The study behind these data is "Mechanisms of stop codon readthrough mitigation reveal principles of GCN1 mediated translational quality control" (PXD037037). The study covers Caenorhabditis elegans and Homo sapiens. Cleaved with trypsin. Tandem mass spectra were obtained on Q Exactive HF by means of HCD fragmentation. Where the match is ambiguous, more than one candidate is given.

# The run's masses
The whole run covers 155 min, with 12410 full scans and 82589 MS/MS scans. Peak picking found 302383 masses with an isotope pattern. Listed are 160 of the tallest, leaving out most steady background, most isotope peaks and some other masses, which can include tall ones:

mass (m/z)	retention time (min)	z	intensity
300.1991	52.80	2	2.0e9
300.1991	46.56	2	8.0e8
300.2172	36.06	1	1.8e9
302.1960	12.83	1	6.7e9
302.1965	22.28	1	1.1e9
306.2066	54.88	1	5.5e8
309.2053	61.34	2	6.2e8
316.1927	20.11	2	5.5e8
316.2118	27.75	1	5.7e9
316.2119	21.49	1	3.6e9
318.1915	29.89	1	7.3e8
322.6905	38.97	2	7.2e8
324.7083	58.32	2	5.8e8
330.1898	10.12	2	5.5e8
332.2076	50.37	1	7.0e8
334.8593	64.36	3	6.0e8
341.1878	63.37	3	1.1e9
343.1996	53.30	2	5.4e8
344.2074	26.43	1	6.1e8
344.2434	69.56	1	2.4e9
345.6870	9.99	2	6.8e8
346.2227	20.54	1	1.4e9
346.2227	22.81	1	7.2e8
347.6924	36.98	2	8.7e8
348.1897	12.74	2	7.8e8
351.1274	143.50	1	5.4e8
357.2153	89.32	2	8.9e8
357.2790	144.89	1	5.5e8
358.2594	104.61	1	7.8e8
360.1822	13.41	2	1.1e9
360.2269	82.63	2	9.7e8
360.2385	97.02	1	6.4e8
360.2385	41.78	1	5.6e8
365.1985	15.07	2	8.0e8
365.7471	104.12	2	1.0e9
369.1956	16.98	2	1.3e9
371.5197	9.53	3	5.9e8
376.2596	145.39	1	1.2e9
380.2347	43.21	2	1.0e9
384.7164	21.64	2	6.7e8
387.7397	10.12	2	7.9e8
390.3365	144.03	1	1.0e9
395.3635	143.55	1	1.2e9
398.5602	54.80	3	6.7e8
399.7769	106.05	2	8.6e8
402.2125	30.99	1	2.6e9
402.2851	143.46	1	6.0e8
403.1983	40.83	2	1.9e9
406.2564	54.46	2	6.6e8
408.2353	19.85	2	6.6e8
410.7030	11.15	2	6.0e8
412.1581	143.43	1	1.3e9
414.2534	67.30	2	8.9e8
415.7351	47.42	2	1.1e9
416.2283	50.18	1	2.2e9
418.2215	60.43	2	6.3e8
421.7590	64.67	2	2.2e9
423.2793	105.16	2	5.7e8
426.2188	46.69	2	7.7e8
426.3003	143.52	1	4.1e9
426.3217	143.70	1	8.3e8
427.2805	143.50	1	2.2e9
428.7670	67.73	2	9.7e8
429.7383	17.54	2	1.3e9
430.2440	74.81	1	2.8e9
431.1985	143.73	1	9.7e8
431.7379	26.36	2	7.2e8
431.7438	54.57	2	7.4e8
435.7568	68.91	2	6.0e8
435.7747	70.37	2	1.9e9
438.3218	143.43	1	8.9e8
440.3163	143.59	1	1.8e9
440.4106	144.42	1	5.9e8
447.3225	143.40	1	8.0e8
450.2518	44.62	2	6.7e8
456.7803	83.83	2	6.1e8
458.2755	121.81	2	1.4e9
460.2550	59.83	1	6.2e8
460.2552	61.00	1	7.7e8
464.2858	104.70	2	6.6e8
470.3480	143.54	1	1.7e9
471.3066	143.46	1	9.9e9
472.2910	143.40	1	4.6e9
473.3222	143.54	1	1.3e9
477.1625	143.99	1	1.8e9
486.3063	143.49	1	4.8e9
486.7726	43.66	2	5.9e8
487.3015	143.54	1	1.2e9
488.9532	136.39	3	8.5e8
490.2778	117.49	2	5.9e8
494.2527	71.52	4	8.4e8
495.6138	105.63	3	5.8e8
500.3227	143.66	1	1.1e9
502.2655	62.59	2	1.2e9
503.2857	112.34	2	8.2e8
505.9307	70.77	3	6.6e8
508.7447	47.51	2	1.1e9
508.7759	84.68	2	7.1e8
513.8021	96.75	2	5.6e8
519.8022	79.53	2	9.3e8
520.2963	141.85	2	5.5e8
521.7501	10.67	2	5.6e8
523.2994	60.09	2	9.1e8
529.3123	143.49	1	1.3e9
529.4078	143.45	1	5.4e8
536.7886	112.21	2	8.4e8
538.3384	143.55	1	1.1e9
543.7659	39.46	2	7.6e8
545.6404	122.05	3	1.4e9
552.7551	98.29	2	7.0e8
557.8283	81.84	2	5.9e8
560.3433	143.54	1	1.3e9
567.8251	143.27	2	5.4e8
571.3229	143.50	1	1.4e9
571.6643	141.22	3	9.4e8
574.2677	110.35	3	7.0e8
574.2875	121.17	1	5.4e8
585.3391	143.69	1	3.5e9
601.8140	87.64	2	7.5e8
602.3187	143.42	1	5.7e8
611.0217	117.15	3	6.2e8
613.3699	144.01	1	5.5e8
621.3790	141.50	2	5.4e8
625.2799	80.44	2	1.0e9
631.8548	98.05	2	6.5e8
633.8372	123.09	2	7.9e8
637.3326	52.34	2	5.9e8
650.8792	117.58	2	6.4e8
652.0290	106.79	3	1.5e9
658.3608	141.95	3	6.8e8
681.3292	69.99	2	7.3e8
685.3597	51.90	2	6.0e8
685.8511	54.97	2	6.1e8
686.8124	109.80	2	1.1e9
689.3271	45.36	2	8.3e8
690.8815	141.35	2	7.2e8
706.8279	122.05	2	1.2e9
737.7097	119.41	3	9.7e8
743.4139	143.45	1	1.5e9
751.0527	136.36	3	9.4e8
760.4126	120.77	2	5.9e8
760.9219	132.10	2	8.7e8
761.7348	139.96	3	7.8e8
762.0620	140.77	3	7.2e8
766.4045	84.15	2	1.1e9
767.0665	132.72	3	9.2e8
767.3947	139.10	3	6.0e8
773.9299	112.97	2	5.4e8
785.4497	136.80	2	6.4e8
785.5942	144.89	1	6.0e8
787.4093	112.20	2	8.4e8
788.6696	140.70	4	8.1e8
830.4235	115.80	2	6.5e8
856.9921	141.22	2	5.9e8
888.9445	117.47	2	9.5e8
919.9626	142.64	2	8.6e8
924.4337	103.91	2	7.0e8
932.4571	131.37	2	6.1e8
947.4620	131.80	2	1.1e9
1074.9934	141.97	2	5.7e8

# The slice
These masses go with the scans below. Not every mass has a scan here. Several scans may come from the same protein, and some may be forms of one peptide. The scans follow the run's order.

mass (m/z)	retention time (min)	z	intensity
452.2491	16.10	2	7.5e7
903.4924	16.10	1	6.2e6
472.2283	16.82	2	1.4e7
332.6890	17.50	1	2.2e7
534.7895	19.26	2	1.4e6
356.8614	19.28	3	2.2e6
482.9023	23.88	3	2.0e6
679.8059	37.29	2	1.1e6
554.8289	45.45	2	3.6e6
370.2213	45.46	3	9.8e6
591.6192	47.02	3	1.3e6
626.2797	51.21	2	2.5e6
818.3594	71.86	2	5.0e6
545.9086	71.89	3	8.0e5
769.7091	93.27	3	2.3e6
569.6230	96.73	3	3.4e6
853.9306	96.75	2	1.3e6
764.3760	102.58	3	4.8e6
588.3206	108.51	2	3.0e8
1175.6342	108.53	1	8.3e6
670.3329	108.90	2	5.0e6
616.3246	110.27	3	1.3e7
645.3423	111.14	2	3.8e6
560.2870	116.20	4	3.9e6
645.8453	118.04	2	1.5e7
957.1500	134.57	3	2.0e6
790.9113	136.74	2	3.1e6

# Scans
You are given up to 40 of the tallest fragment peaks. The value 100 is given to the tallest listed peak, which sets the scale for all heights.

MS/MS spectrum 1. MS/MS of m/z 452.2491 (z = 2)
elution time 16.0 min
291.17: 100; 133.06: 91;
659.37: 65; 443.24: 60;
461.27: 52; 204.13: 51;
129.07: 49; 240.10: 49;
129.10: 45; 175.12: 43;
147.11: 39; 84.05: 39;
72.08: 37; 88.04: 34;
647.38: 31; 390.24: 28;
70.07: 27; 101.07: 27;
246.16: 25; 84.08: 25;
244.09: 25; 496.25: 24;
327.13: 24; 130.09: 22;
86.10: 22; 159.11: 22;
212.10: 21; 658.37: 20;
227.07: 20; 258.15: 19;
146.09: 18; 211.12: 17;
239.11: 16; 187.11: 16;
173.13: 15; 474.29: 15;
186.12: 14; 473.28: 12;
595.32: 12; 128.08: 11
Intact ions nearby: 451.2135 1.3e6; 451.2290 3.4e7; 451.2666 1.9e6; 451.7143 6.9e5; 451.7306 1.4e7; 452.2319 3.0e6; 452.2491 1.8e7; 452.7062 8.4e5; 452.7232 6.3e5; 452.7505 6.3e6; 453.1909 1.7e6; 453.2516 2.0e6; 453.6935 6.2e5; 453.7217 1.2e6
Assignment: QQSVAVSGK [0.99]
Source protein: Transthyretin-like family protein (ttr-51, O62289)
Assigned peaks: y3 (291.17) | prec-H2O++ (443.24) | y5 (461.27) | y2 (204.13) | b2-NH3 (240.10) | y1-H2O (129.10) | y1 (147.11) | Imm-Q-NH3 (84.05) | Imm-V (72.08) | y7 (647.38) | y4 (390.24) | a1 (101.07) | Imm-K-NH3 (84.08) | b5-H2O (496.25) | b3-NH3 (327.13) | y1-NH3 (130.09) | internal SVA (258.15) | b2-H2O (239.11) | y2-NH3 (187.11) | y2-H2O (186.12) | b6-H2O (595.32)

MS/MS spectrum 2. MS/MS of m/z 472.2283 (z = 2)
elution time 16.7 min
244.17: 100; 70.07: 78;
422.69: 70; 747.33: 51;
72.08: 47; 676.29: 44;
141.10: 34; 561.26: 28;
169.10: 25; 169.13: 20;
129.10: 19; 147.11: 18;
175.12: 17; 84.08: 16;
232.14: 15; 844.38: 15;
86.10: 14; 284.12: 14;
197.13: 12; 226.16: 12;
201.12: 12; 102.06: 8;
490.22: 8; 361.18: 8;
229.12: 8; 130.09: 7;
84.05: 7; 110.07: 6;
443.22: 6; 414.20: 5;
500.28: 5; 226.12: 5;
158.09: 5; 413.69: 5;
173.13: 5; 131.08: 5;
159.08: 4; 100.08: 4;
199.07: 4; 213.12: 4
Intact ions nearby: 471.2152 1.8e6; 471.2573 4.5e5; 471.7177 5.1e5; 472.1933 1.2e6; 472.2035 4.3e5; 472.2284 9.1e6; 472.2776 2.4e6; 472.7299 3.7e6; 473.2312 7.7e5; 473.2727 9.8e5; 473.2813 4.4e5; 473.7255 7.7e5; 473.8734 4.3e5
Assignment: VPADAEEGR [0.99]
Source protein: Plasma membrane proteolipid 3 (CELE_T23B3.2, P91491)
Assigned peaks: Imm-P (70.07) | y8++ (422.69) | y7 (747.33) | Imm-V (72.08) | y6 (676.29) | internal PA-CO (141.10) | y5 (561.26) | internal PA (169.10) | a2 (169.13) | y1 (175.12) | y2 (232.14) | y8 (844.38) | internal PAD (284.12) | b2 (197.13) | Imm-E (102.06) | y4 (490.22) | y3 (361.18) | Imm-E-H2O (84.05) | y1-NH3 (158.09) | y8-H2O++ (413.69)

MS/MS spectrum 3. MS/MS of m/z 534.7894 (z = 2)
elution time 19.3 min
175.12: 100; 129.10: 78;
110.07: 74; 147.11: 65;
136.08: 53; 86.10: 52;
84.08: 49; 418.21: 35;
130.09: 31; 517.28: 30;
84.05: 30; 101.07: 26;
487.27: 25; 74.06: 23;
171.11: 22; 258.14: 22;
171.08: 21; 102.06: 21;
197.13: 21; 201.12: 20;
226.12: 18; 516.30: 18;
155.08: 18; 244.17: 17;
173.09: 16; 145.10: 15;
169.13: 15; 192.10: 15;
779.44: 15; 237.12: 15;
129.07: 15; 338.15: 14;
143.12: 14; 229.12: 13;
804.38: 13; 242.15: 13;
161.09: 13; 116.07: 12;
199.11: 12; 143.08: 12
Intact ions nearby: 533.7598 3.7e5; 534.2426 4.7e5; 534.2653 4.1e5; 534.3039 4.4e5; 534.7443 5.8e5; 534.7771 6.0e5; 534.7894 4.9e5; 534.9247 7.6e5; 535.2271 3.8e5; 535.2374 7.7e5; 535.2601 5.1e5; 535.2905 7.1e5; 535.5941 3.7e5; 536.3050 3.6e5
Assignment: TSTPIHSTPK [0.90]
Source protein: Transcription factor dcp-66 (dcp-66, G5ED89)
Assigned peaks: y1-H2O (129.10) | Imm-H (110.07) | y1 (147.11) | Imm-L/I (86.10) | Imm-K-NH3 (84.08) | y1-NH3 (130.09) | a1 (74.06) | b2-H2O (171.08) | y2 (244.17) | y7 (779.44) | a2 (161.09)

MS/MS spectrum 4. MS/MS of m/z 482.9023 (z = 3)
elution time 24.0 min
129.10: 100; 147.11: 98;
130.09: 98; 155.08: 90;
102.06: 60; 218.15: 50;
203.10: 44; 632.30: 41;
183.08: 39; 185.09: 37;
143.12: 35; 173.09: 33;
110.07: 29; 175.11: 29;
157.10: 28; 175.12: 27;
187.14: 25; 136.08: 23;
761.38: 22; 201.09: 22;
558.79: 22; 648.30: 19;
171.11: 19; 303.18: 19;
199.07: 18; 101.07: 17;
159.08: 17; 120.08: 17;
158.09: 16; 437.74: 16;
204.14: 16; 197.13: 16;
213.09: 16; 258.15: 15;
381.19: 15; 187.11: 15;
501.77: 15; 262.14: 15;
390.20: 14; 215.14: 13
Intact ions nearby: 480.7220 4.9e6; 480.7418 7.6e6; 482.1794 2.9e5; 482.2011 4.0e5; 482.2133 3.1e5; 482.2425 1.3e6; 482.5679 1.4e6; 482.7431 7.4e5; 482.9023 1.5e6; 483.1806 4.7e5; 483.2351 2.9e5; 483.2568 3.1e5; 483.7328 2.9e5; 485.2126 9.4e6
Assignment: EAENQLREEEAK selected as M+1 [0.99]
Source protein: Transcription factor dcp-66 (dcp-66, G5ED89)
Assigned peaks: y1-H2O (129.10) | y1 (147.11) | y1-NH3 (130.09) | a1 (102.06) | y2 (218.15) | b2-H2O (183.08) | a2 (173.09) | y6 (761.38) | b2 (201.09) | y9++ (558.79) | Imm-Q (101.07) | y7++ (437.74) | y6++ (381.19) | y8++ (501.77)

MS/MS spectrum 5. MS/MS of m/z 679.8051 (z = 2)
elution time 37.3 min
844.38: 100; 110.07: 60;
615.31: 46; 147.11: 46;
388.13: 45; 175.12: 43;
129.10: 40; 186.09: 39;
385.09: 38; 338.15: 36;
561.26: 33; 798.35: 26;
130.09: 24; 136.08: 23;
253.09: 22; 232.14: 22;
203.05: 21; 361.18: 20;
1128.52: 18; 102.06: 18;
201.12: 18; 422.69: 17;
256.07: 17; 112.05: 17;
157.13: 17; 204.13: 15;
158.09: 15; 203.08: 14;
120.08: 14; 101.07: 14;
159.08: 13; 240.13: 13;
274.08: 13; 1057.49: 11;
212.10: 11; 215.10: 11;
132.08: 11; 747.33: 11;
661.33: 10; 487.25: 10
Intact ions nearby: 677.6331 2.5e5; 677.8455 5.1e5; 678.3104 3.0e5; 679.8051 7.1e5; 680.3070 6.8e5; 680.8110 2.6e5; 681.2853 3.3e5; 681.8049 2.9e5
Relative to scan 2, the neutral mass is about 415.15 Da heavier. Recurring here: that scan's y1, y2, y3, y5, y7, y8 and y8++.
Assignment: M(+15.99)T(-18.01)ANVPADAEEGR [0.90]
Source protein: Plasma membrane proteolipid 3 (CELE_T23B3.2, P91491)
Assigned peaks: y8 (844.38) | y1 (175.12) | y5 (561.26) | b8 (798.35) | y2 (232.14) | y3 (361.18) | y11 (1128.52) | Imm-E (102.06) | y8++ (422.69) | y1-NH3 (158.09) | a2 (203.08) | y10 (1057.49) | y7 (747.33)

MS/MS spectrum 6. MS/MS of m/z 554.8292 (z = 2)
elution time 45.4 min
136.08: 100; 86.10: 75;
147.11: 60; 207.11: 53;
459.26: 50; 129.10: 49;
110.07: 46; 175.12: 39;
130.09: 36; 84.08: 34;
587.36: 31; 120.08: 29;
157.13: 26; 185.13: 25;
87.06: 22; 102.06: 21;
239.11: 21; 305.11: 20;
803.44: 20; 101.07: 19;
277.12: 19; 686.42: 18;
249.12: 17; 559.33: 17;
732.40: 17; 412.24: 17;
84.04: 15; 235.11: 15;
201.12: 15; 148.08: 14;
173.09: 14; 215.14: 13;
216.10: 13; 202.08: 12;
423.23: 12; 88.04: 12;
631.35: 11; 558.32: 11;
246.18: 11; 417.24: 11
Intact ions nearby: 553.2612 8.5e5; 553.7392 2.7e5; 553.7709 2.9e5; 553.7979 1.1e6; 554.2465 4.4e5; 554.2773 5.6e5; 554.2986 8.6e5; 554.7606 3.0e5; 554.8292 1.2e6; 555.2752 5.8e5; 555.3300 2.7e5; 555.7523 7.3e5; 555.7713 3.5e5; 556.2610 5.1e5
Assignment: ALTHVAVGNVK [0.99]
Source protein: 26S proteasome non-ATPase regulatory subunit 5 (CELE_F35G12.12, Q20058)
Assigned peaks: Imm-L/I (86.10) | y1 (147.11) | y1-H2O (129.10) | Imm-H (110.07) | y1-NH3 (130.09) | Imm-K-NH3 (84.08) | y6 (587.36) | a2 (157.13) | b2 (185.13) | Imm-N (87.06) | y7 (686.42) | y8++ (412.24) | b4 (423.23) | y2 (246.18) | y4 (417.24)

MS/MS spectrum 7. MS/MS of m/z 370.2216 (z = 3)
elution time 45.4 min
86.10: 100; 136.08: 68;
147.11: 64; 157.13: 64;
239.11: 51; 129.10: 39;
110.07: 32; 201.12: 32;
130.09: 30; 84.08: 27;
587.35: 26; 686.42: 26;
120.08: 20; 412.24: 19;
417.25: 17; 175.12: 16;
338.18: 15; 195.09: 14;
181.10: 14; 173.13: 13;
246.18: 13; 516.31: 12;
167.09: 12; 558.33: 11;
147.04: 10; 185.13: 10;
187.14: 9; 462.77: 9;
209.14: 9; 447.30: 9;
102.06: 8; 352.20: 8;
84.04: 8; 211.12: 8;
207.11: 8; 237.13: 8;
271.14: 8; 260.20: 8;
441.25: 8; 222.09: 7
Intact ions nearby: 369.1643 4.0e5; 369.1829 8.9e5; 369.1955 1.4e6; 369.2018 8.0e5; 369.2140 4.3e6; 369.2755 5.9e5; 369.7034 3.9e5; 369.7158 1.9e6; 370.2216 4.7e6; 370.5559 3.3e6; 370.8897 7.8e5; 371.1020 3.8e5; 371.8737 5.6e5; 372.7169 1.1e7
The same neutral mass as scan 6, at another charge and at about the same time. The peaks in common include scan 6's b2, y1, y2, y4, y6, y7 and y8++.
Assignment: ALTHVAVGNVK [0.99]
Source protein: 26S proteasome non-ATPase regulatory subunit 5 (CELE_F35G12.12, Q20058)
Assigned peaks: Imm-L/I (86.10) | y1 (147.11) | a2 (157.13) | internal TH (239.11) | y1-H2O (129.10) | Imm-H (110.07) | y1-NH3 (130.09) | Imm-K-NH3 (84.08) | y6 (587.35) | y7 (686.42) | y8++ (412.24) | y4 (417.25) | internal THV (338.18) | y2 (246.18) | y5 (516.31) | b2 (185.13) | y9++ (462.77) | internal HV-CO (209.14) | internal LTH (352.20) | internal TH-CO (211.12) | internal HV (237.13) | internal VGN (271.14)

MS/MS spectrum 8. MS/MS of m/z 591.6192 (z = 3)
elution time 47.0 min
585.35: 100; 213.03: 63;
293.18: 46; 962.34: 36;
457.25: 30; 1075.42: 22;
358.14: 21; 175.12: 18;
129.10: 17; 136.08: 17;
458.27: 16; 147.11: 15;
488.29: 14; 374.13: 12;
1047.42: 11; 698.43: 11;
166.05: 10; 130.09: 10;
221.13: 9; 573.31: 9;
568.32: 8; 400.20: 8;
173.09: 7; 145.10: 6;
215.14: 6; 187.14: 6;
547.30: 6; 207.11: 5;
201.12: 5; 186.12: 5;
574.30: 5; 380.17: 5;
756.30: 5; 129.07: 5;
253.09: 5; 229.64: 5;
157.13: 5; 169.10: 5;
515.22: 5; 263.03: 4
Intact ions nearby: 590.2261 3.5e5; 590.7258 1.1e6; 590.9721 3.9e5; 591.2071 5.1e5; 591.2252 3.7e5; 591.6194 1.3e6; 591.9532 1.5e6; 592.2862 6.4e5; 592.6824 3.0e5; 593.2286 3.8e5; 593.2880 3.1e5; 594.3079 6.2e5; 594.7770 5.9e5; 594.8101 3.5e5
Assignment: VYHDC(+57.02)DDGIIPGQRK [0.99]
Source protein: Transthyretin-like family protein (ttr-51, O62289)
Assigned peaks: y5 (585.35) | y5++ (293.18) | b8 (962.34) | b9 (1075.42) | y1-H2O (129.10) | Imm-Y (136.08) | y1 (147.11) | y4 (488.29) | a9 (1047.42) | y6 (698.43) | y1-NH3 (130.09) | y5-NH3 (568.32) | b3 (400.20) | internal HD (253.09)

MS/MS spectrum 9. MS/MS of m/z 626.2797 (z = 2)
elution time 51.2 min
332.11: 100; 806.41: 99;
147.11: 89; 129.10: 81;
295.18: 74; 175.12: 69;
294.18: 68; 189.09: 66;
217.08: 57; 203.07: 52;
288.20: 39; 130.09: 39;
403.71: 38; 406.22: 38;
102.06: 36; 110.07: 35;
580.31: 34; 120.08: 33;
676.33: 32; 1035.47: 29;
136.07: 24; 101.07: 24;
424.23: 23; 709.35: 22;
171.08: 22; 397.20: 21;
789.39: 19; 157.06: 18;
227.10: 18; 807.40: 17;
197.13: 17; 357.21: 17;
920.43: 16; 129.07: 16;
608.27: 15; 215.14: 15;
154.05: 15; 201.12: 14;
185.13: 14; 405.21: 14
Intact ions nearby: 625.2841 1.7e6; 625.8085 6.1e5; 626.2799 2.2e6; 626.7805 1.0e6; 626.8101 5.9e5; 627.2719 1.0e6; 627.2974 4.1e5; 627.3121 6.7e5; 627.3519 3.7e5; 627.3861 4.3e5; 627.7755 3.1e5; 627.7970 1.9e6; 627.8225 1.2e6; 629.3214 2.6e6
Assignment: SEDNPEYEIR [0.99]
Source protein: 26S proteasome non-ATPase regulatory subunit 5 (CELE_F35G12.12, Q20058)
Assigned peaks: b3 (332.11) | y6 (806.41) | y1 (175.12) | a2 (189.09) | b2 (217.08) | y2 (288.20) | y6++ (403.71) | Imm-E (102.06) | y4 (580.31) | y8 (1035.47) | Imm-Y (136.07) | y5 (709.35) | internal PE (227.10)

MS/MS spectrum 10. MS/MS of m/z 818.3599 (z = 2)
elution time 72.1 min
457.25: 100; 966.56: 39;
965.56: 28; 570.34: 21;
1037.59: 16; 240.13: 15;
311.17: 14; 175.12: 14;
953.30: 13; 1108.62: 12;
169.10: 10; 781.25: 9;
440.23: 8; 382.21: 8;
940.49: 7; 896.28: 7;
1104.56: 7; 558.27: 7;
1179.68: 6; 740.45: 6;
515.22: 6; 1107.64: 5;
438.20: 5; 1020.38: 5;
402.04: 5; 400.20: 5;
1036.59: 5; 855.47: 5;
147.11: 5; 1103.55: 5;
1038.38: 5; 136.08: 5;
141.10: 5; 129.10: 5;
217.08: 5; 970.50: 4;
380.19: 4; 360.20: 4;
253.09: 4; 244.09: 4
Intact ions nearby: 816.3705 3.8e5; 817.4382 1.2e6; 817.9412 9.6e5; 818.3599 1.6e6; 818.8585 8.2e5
Assignment: VYHDC(+47.98)DDGIIPGQR [0.90]
Source protein: Transthyretin-like family protein (ttr-51, O62289)
Assigned peaks: y4 (457.25) | y5 (570.34) | y1 (175.12) | b8 (953.30) | b6 (781.25) | y4-NH3 (440.23) | b7 (896.28) | y7 (740.45) | b4 (515.22) | b3 (400.20) | y8 (855.47) | Imm-Y (136.08) | y9 (970.50) | y3 (360.20) | internal HD (253.09)

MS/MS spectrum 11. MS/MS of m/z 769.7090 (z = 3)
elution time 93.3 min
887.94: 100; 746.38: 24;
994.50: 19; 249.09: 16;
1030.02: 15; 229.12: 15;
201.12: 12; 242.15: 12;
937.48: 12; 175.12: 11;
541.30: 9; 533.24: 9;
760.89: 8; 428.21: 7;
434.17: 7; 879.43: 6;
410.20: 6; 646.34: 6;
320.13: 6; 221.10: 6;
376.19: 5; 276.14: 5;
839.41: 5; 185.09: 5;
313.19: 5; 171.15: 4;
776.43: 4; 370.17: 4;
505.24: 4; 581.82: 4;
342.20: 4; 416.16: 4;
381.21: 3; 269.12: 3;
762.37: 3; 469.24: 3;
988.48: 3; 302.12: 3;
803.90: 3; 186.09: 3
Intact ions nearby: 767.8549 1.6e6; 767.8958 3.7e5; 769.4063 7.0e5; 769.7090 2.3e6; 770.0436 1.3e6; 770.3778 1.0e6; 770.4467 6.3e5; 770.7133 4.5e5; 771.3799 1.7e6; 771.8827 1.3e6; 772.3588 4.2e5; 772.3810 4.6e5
Assignment: M(+15.99)TANVPADAEEGRVFVVESNR [0.99]
Source protein: Plasma membrane proteolipid 3 (CELE_T23B3.2, P91491)
Assigned peaks: y16++ (887.94) | y13++ (746.38) | y18++ (994.50) | b2 (249.09) | y19++ (1030.02) | internal VE (229.12) | internal VE-CO (201.12) | y17++ (937.48) | y1 (175.12) | b5 (533.24) | b4 (434.17) | y16-NH3++ (879.43) | y11++ (646.34) | b3 (320.13) | a2 (221.10) | y3 (376.19) | y15++ (839.41) | b2-CH4SO (185.09) | b4-CH4SO (370.17) | a5 (505.24) | y10++ (581.82) | b4-H2O (416.16) | b5-CH4SO (469.24) | b3-H2O (302.12) | y14++ (803.90) | internal AN (186.09)

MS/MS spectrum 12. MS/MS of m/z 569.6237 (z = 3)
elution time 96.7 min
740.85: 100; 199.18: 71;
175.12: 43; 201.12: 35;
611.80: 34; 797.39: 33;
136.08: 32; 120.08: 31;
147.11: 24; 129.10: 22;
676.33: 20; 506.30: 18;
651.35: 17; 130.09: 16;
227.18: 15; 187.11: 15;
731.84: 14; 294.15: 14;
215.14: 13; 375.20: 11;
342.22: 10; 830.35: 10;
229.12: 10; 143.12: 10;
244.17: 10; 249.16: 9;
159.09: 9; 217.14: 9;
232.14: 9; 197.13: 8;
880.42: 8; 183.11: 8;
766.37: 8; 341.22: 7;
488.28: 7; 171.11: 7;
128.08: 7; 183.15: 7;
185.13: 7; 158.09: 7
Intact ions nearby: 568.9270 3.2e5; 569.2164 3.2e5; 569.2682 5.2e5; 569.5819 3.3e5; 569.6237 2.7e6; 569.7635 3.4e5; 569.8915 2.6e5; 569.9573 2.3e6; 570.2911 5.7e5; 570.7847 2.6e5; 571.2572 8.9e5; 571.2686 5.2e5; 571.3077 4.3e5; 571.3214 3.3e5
Assignment: LIEEWRNDYIAER [0.99]
Source protein: 26S proteasome non-ATPase regulatory subunit 5 (CELE_F35G12.12, Q20058)
Assigned peaks: y11++ (740.85) | a2 (199.18) | y1 (175.12) | y9++ (611.80) | y12++ (797.39) | Imm-Y (136.08) | y10++ (676.33) | y5 (651.35) | b2 (227.18) | y11-H2O++ (731.84) | y3 (375.20) | Imm-W (159.09) | y7 (880.42) | y6 (766.37) | y4 (488.28) | internal IA (185.13) | y1-NH3 (158.09)

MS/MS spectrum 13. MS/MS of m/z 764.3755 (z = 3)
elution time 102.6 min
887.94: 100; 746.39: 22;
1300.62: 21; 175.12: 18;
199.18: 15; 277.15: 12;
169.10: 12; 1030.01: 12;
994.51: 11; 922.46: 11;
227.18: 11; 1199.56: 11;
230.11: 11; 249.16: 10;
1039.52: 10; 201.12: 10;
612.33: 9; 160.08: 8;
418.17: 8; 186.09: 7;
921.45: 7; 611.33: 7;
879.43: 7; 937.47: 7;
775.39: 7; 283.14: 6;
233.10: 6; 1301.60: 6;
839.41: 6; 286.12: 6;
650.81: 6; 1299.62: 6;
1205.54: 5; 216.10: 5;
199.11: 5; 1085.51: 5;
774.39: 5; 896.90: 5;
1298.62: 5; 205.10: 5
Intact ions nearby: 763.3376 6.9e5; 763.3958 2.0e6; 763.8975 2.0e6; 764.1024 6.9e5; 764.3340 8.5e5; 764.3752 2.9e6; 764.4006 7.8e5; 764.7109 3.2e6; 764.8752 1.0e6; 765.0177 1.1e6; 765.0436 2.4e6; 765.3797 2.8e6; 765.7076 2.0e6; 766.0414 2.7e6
Relative to scan 11, the neutral mass is about 16.00 Da lighter. Shared peaks include scan 11's y1, y13++, y15++, y16++, y17++, y18++ and y19++. Shifted by that mass: that scan's b2 to 233.10, b4 to 418.17.
Assignment: MTANVPADAEEGRVFVVESNR [0.90]
Source protein: Plasma membrane proteolipid 3 (CELE_T23B3.2, P91491)
Assigned peaks: y16++ (887.94) | y13++ (746.39) | y1 (175.12) | internal PA (169.10) | y19++ (1030.01) | y18++ (994.51) | b4 (418.17) | internal AN (186.09) | y16-NH3++ (879.43) | y17++ (937.47) | b2 (233.10) | y15++ (839.41) | b3-H2O (286.12) | a2 (205.10)

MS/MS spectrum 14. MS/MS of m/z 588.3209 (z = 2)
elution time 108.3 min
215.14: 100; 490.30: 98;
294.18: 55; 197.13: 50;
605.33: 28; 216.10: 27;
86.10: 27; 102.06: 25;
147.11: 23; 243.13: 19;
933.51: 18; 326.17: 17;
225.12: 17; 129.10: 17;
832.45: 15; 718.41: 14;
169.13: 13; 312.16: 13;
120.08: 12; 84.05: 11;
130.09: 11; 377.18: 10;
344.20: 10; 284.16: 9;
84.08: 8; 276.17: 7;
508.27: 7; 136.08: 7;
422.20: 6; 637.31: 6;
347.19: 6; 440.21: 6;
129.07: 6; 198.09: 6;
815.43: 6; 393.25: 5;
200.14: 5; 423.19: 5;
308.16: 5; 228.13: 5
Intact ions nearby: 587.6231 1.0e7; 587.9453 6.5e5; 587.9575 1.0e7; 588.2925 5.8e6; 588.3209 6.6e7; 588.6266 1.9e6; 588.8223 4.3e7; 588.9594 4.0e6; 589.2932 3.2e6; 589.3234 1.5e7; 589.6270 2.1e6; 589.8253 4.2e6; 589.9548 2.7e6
Assignment: ELTNIDPVFK [0.99]
Source protein: Transthyretin-like family protein (ttr-51, O62289)
Assigned peaks: a2 (215.14) | y4 (490.30) | y2 (294.18) | internal PV (197.13) | y5 (605.33) | internal TN (216.10) | Imm-L/I (86.10) | a1 (102.06) | y1 (147.11) | b2 (243.13) | y8 (933.51) | b3-H2O (326.17) | b2-H2O (225.12) | y1-H2O (129.10) | y7 (832.45) | y6 (718.41) | internal PV-CO (169.13) | internal DPV (312.16) | Imm-F (120.08) | Imm-E-H2O (84.05) | y1-NH3 (130.09) | internal PVF (344.20) | Imm-K-NH3 (84.08) | y2-H2O (276.17) | b4-H2O (440.21) | internal TN-H2O (198.09) | y7-NH3 (815.43) | y3 (393.25) | internal NI-CO (200.14) | internal NI (228.13)

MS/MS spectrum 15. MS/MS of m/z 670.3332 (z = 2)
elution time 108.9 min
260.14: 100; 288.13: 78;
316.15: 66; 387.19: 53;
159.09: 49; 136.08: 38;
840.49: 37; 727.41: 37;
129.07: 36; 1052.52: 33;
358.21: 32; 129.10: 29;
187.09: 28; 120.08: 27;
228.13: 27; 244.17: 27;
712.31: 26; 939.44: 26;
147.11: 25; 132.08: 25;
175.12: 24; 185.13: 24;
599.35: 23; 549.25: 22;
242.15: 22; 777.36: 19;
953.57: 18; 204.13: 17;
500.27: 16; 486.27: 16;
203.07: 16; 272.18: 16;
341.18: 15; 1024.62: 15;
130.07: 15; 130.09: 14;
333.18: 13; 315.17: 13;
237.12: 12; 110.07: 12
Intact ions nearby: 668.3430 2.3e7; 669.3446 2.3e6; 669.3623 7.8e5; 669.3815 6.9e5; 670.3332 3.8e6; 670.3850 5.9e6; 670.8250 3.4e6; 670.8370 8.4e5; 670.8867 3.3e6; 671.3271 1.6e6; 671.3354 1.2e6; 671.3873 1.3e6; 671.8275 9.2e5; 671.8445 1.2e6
Assignment: TWLNIYSEEGK [0.99]
Source protein: DAF-16/FOXO Controlled, germline Tumor affecting (dct-18, O62277)
Assigned peaks: a2 (260.14) | b2 (288.13) | y3-NH3 (316.15) | Imm-W (159.09) | Imm-Y (136.08) | y9 (1052.52) | y1-H2O (129.10) | internal LN (228.13) | y6 (712.31) | y8 (939.44) | y1 (147.11) | y5 (549.25) | y2 (204.13) | y1-NH3 (130.09) | y3 (333.18) | y3-H2O (315.17)

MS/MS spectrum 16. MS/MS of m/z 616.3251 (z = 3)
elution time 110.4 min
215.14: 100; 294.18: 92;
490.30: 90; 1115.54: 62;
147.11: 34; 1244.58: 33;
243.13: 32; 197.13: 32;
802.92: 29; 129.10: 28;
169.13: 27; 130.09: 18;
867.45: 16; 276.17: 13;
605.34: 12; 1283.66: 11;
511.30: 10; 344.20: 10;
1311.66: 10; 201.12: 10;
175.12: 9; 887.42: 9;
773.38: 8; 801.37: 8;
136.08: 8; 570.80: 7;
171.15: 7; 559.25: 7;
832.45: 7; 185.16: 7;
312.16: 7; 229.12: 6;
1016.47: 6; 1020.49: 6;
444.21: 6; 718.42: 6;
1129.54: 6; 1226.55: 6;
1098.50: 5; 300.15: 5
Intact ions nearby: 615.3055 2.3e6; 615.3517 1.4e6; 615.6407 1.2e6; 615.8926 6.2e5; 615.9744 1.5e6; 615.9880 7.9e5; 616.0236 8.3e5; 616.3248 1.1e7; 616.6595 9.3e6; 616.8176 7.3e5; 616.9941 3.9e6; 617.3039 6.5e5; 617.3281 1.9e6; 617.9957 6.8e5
Relative to scan 14, this peptide measures about 671.33 Da heavier. Shared peaks include that scan's y1, y2, y4, y6 and y7.
Assignment: LEGSERELTNIDPVFK [0.99]
Source protein: Transthyretin-like family protein (ttr-51, O62289)
Assigned peaks: a2 (215.14) | y2 (294.18) | y4 (490.30) | y1 (147.11) | b2 (243.13) | y3++ (197.13) | y14++ (802.92) | y1-H2O (129.10) | y1-NH3 (130.09) | y15++ (867.45) | y2-H2O (276.17) | internal PVF (344.20) | internal ID-CO (201.12) | a7 (773.38) | b7 (801.37) | y7 (832.45) | internal DPV (312.16) | internal ID (229.12) | internal TNID (444.21) | y6 (718.42) | b10 (1129.54) | b3 (300.15)

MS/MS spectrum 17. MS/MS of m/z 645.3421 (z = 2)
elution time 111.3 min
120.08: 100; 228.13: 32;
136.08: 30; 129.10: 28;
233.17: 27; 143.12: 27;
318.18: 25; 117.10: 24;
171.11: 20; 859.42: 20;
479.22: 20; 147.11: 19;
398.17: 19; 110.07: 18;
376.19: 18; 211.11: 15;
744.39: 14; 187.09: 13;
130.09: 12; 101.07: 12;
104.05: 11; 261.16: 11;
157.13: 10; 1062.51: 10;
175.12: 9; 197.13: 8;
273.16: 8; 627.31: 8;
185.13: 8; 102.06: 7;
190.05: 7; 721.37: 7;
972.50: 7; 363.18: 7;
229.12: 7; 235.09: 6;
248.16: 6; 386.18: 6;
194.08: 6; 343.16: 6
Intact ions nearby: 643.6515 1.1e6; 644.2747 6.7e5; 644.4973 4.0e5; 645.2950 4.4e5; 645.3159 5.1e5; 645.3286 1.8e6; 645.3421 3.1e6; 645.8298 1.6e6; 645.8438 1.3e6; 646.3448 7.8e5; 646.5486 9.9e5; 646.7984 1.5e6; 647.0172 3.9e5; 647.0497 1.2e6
Assignment: GIFIDVPGQDTK [0.99]
Source protein: Plus3 domain-containing protein (B0041.8, Q95R19)
Assigned peaks: Imm-F (120.08) | y1-H2O (129.10) | internal IF-CO (233.17) | a2 (143.12) | b3 (318.18) | b2 (171.11) | y8 (859.42) | y1 (147.11) | internal PGQD (398.17) | internal FID (376.19) | y7 (744.39) | y1-NH3 (130.09) | Imm-Q (101.07) | internal IF (261.16) | internal VP (197.13) | y6-H2O (627.31) | y9 (972.50) | y3 (363.18) | internal ID (229.12) | y2 (248.16)

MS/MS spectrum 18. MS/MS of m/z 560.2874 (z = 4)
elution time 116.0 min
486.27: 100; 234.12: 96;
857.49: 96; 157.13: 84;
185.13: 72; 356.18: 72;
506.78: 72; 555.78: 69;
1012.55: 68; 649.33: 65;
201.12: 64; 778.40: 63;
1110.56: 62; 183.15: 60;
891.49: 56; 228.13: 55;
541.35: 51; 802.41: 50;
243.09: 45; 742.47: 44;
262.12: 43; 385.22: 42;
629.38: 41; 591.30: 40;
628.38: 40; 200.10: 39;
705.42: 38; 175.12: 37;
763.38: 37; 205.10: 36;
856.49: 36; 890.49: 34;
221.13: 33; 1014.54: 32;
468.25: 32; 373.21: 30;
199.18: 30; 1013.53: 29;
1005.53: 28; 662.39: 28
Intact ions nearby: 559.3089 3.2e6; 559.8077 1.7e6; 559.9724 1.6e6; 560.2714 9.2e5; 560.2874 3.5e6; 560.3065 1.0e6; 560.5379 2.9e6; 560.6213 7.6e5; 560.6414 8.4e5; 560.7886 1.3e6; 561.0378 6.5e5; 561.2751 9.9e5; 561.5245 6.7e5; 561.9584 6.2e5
Assignment: RVETYNQSTFPIIEHFEK [0.90]
Source protein: UMP-CMP kinase 1 (C29F7.3, O17622)
Assigned peaks: b4 (486.27) | y8++ (506.78) | prec-H2O++++ (555.78) | y8 (1012.55) | b5 (649.33) | y6 (802.41) | b3 (385.22) | b6 (763.38) | b4-H2O (468.25)

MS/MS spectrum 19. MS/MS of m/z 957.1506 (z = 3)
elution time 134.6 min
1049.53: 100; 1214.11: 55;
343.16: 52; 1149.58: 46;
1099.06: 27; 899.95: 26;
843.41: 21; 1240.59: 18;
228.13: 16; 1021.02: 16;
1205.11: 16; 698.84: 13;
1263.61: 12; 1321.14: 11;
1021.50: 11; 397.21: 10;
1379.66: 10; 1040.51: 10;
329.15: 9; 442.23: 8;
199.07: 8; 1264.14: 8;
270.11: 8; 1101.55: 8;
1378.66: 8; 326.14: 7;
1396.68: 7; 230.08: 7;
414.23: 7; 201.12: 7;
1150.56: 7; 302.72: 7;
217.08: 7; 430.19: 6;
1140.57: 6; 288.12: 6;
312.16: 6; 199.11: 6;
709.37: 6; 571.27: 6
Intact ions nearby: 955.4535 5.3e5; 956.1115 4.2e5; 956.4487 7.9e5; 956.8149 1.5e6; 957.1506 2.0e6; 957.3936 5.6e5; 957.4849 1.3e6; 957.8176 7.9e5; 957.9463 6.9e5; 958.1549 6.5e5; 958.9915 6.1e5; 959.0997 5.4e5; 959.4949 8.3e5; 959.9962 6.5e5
Assignment: LNDVETVGEIISTTPSTSSVESSGFRR selected as M+1 [0.90]
Source protein: Plus3 domain-containing protein (B0041.8, Q95R19)
Assigned peaks: y20++ (1049.53) | y23++ (1214.11) | b3 (343.16) | y22++ (1149.58) | y21++ (1099.06) | y17++ (899.95) | y16++ (843.41) | b2 (228.13) | y19++ (1021.02) | y23-H2O++ (1205.11) | y13++ (698.84) | y24++ (1263.61) | y25++ (1321.14) | y13-NH3 (1379.66) | y20-H2O++ (1040.51) | internal NDV (329.15) | b4 (442.23) | internal ES-H2O (199.07) | y13-H2O (1378.66) | b3-NH3 (326.14) | y13 (1396.68) | internal ND (230.08) | a4 (414.23) | internal TV (201.12) | internal ES (217.08) | y22-H2O++ (1140.57) | internal TP (199.11) | y6 (709.37) | b5 (571.27)

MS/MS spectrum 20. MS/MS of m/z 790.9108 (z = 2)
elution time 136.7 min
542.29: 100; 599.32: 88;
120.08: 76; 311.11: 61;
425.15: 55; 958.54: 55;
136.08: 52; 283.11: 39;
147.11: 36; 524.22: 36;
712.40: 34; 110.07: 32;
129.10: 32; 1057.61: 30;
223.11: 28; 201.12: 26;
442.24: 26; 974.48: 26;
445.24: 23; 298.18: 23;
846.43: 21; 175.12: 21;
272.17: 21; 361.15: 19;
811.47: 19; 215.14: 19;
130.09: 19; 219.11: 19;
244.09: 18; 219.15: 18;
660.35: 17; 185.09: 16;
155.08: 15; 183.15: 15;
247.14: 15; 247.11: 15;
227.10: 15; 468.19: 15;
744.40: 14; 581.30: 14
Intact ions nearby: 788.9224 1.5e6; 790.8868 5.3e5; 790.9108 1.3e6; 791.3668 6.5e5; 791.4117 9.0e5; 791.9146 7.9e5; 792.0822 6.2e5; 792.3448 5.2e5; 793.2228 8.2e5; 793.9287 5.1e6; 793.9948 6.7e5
Assignment: M(+15.99)YNVVFVLGPPGSGK [0.99]
Source protein: UMP-CMP kinase 1 (C29F7.3, O17622)
Assigned peaks: y6 (542.29) | y7 (599.32) | Imm-F (120.08) | b2 (311.11) | b3 (425.15) | y10 (958.54) | Imm-Y (136.08) | a2 (283.11) | y1 (147.11) | b4 (524.22) | y8 (712.40) | y1-H2O (129.10) | y11 (1057.61) | y5 (445.24) | b3-CH4SO (361.15) | y9 (811.47) | y1-NH3 (130.09) | internal VF-CO (219.15) | internal GP (155.08) | internal VF (247.14) | b2-CH4SO (247.11) | y7-H2O (581.30)

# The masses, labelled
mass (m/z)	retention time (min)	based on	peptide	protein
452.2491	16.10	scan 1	QQSVAVSGK	ttr-51
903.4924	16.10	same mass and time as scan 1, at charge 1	QQSVAVSGK	ttr-51
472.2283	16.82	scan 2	VPADAEEGR	Plasma membrane proteolipid 3 (P91491)
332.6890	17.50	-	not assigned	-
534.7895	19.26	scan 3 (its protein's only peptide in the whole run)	TSTPIHSTPK	dcp-66 (rests on one peptide)
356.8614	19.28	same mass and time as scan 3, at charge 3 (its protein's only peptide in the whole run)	TSTPIHSTPK	dcp-66 (rests on one peptide)
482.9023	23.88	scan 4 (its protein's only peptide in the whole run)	EAENQLREEEAK selected as M+1	dcp-66 (rests on one peptide)
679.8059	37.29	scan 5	M(+15.99)T(-18.01)ANVPADAEEGR	Plasma membrane proteolipid 3 (P91491)
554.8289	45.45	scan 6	ALTHVAVGNVK	26S proteasome non-ATPase regulatory subunit 5 (Q20058)
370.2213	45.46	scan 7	ALTHVAVGNVK	26S proteasome non-ATPase regulatory subunit 5 (Q20058)
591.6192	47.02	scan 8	VYHDC(+57.02)DDGIIPGQRK	ttr-51
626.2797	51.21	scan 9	SEDNPEYEIR	26S proteasome non-ATPase regulatory subunit 5 (Q20058)
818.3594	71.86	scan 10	VYHDC(+47.98)DDGIIPGQR	ttr-51
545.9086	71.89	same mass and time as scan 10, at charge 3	VYHDC(+47.98)DDGIIPGQR	ttr-51
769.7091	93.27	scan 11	M(+15.99)TANVPADAEEGRVFVVESNR	Plasma membrane proteolipid 3 (P91491)
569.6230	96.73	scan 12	LIEEWRNDYIAER	26S proteasome non-ATPase regulatory subunit 5 (Q20058)
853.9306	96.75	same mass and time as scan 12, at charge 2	LIEEWRNDYIAER	26S proteasome non-ATPase regulatory subunit 5 (Q20058)
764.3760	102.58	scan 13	MTANVPADAEEGRVFVVESNR	Plasma membrane proteolipid 3 (P91491)
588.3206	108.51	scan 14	ELTNIDPVFK	ttr-51
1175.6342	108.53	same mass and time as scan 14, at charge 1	ELTNIDPVFK	ttr-51
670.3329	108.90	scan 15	TWLNIYSEEGK	dct-18
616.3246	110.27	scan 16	LEGSERELTNIDPVFK	ttr-51
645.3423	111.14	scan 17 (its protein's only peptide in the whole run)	GIFIDVPGQDTK	Plus3 domain-containing protein (Q95R19) (rests on one peptide)
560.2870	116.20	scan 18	RVETYNQSTFPIIEHFEK	C29F7.3
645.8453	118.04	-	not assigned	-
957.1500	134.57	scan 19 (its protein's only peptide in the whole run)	LNDVETVGEIISTTPSTSSVESSGFRR selected as M+1	Plus3 domain-containing protein (Q95R19) (rests on one peptide)
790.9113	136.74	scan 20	M(+15.99)YNVVFVLGPPGSGK	C29F7.3

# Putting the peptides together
- Scans 1, 8, 10, 14 and 16: 5 peptides of Transthyretin-like family protein (ttr-51, O62289). These scans cover residues 20-28 and 69-99 of its 138 residues.
- Scans 2, 5, 11 and 13: 3 peptides of Plasma membrane proteolipid 3 (CELE_T23B3.2, P91491). These scans cover residues 6-26 of its 92 residues.
- Scans 3 and 4: 2 peptides of Transcription factor dcp-66 (dcp-66, G5ED89). These scans cover residues 198-209 and 566-575 of its 724 residues.
- Scans 6, 7, 9 and 12: 3 peptides of 26S proteasome non-ATPase regulatory subunit 5 (CELE_F35G12.12, Q20058). These scans cover residues 10-22, 380-390 and 432-441 of its 491 residues.
- Scans 17 and 19: 2 peptides of Plus3 domain-containing protein (B0041.8, Q95R19). These scans cover residues 41-67 and 183-194 of its 199 residues.
- Scans 18 and 20: 2 peptides of UMP-CMP kinase 1 (C29F7.3, O17622). These scans cover residues 1-15 and 144-161 of its 191 residues.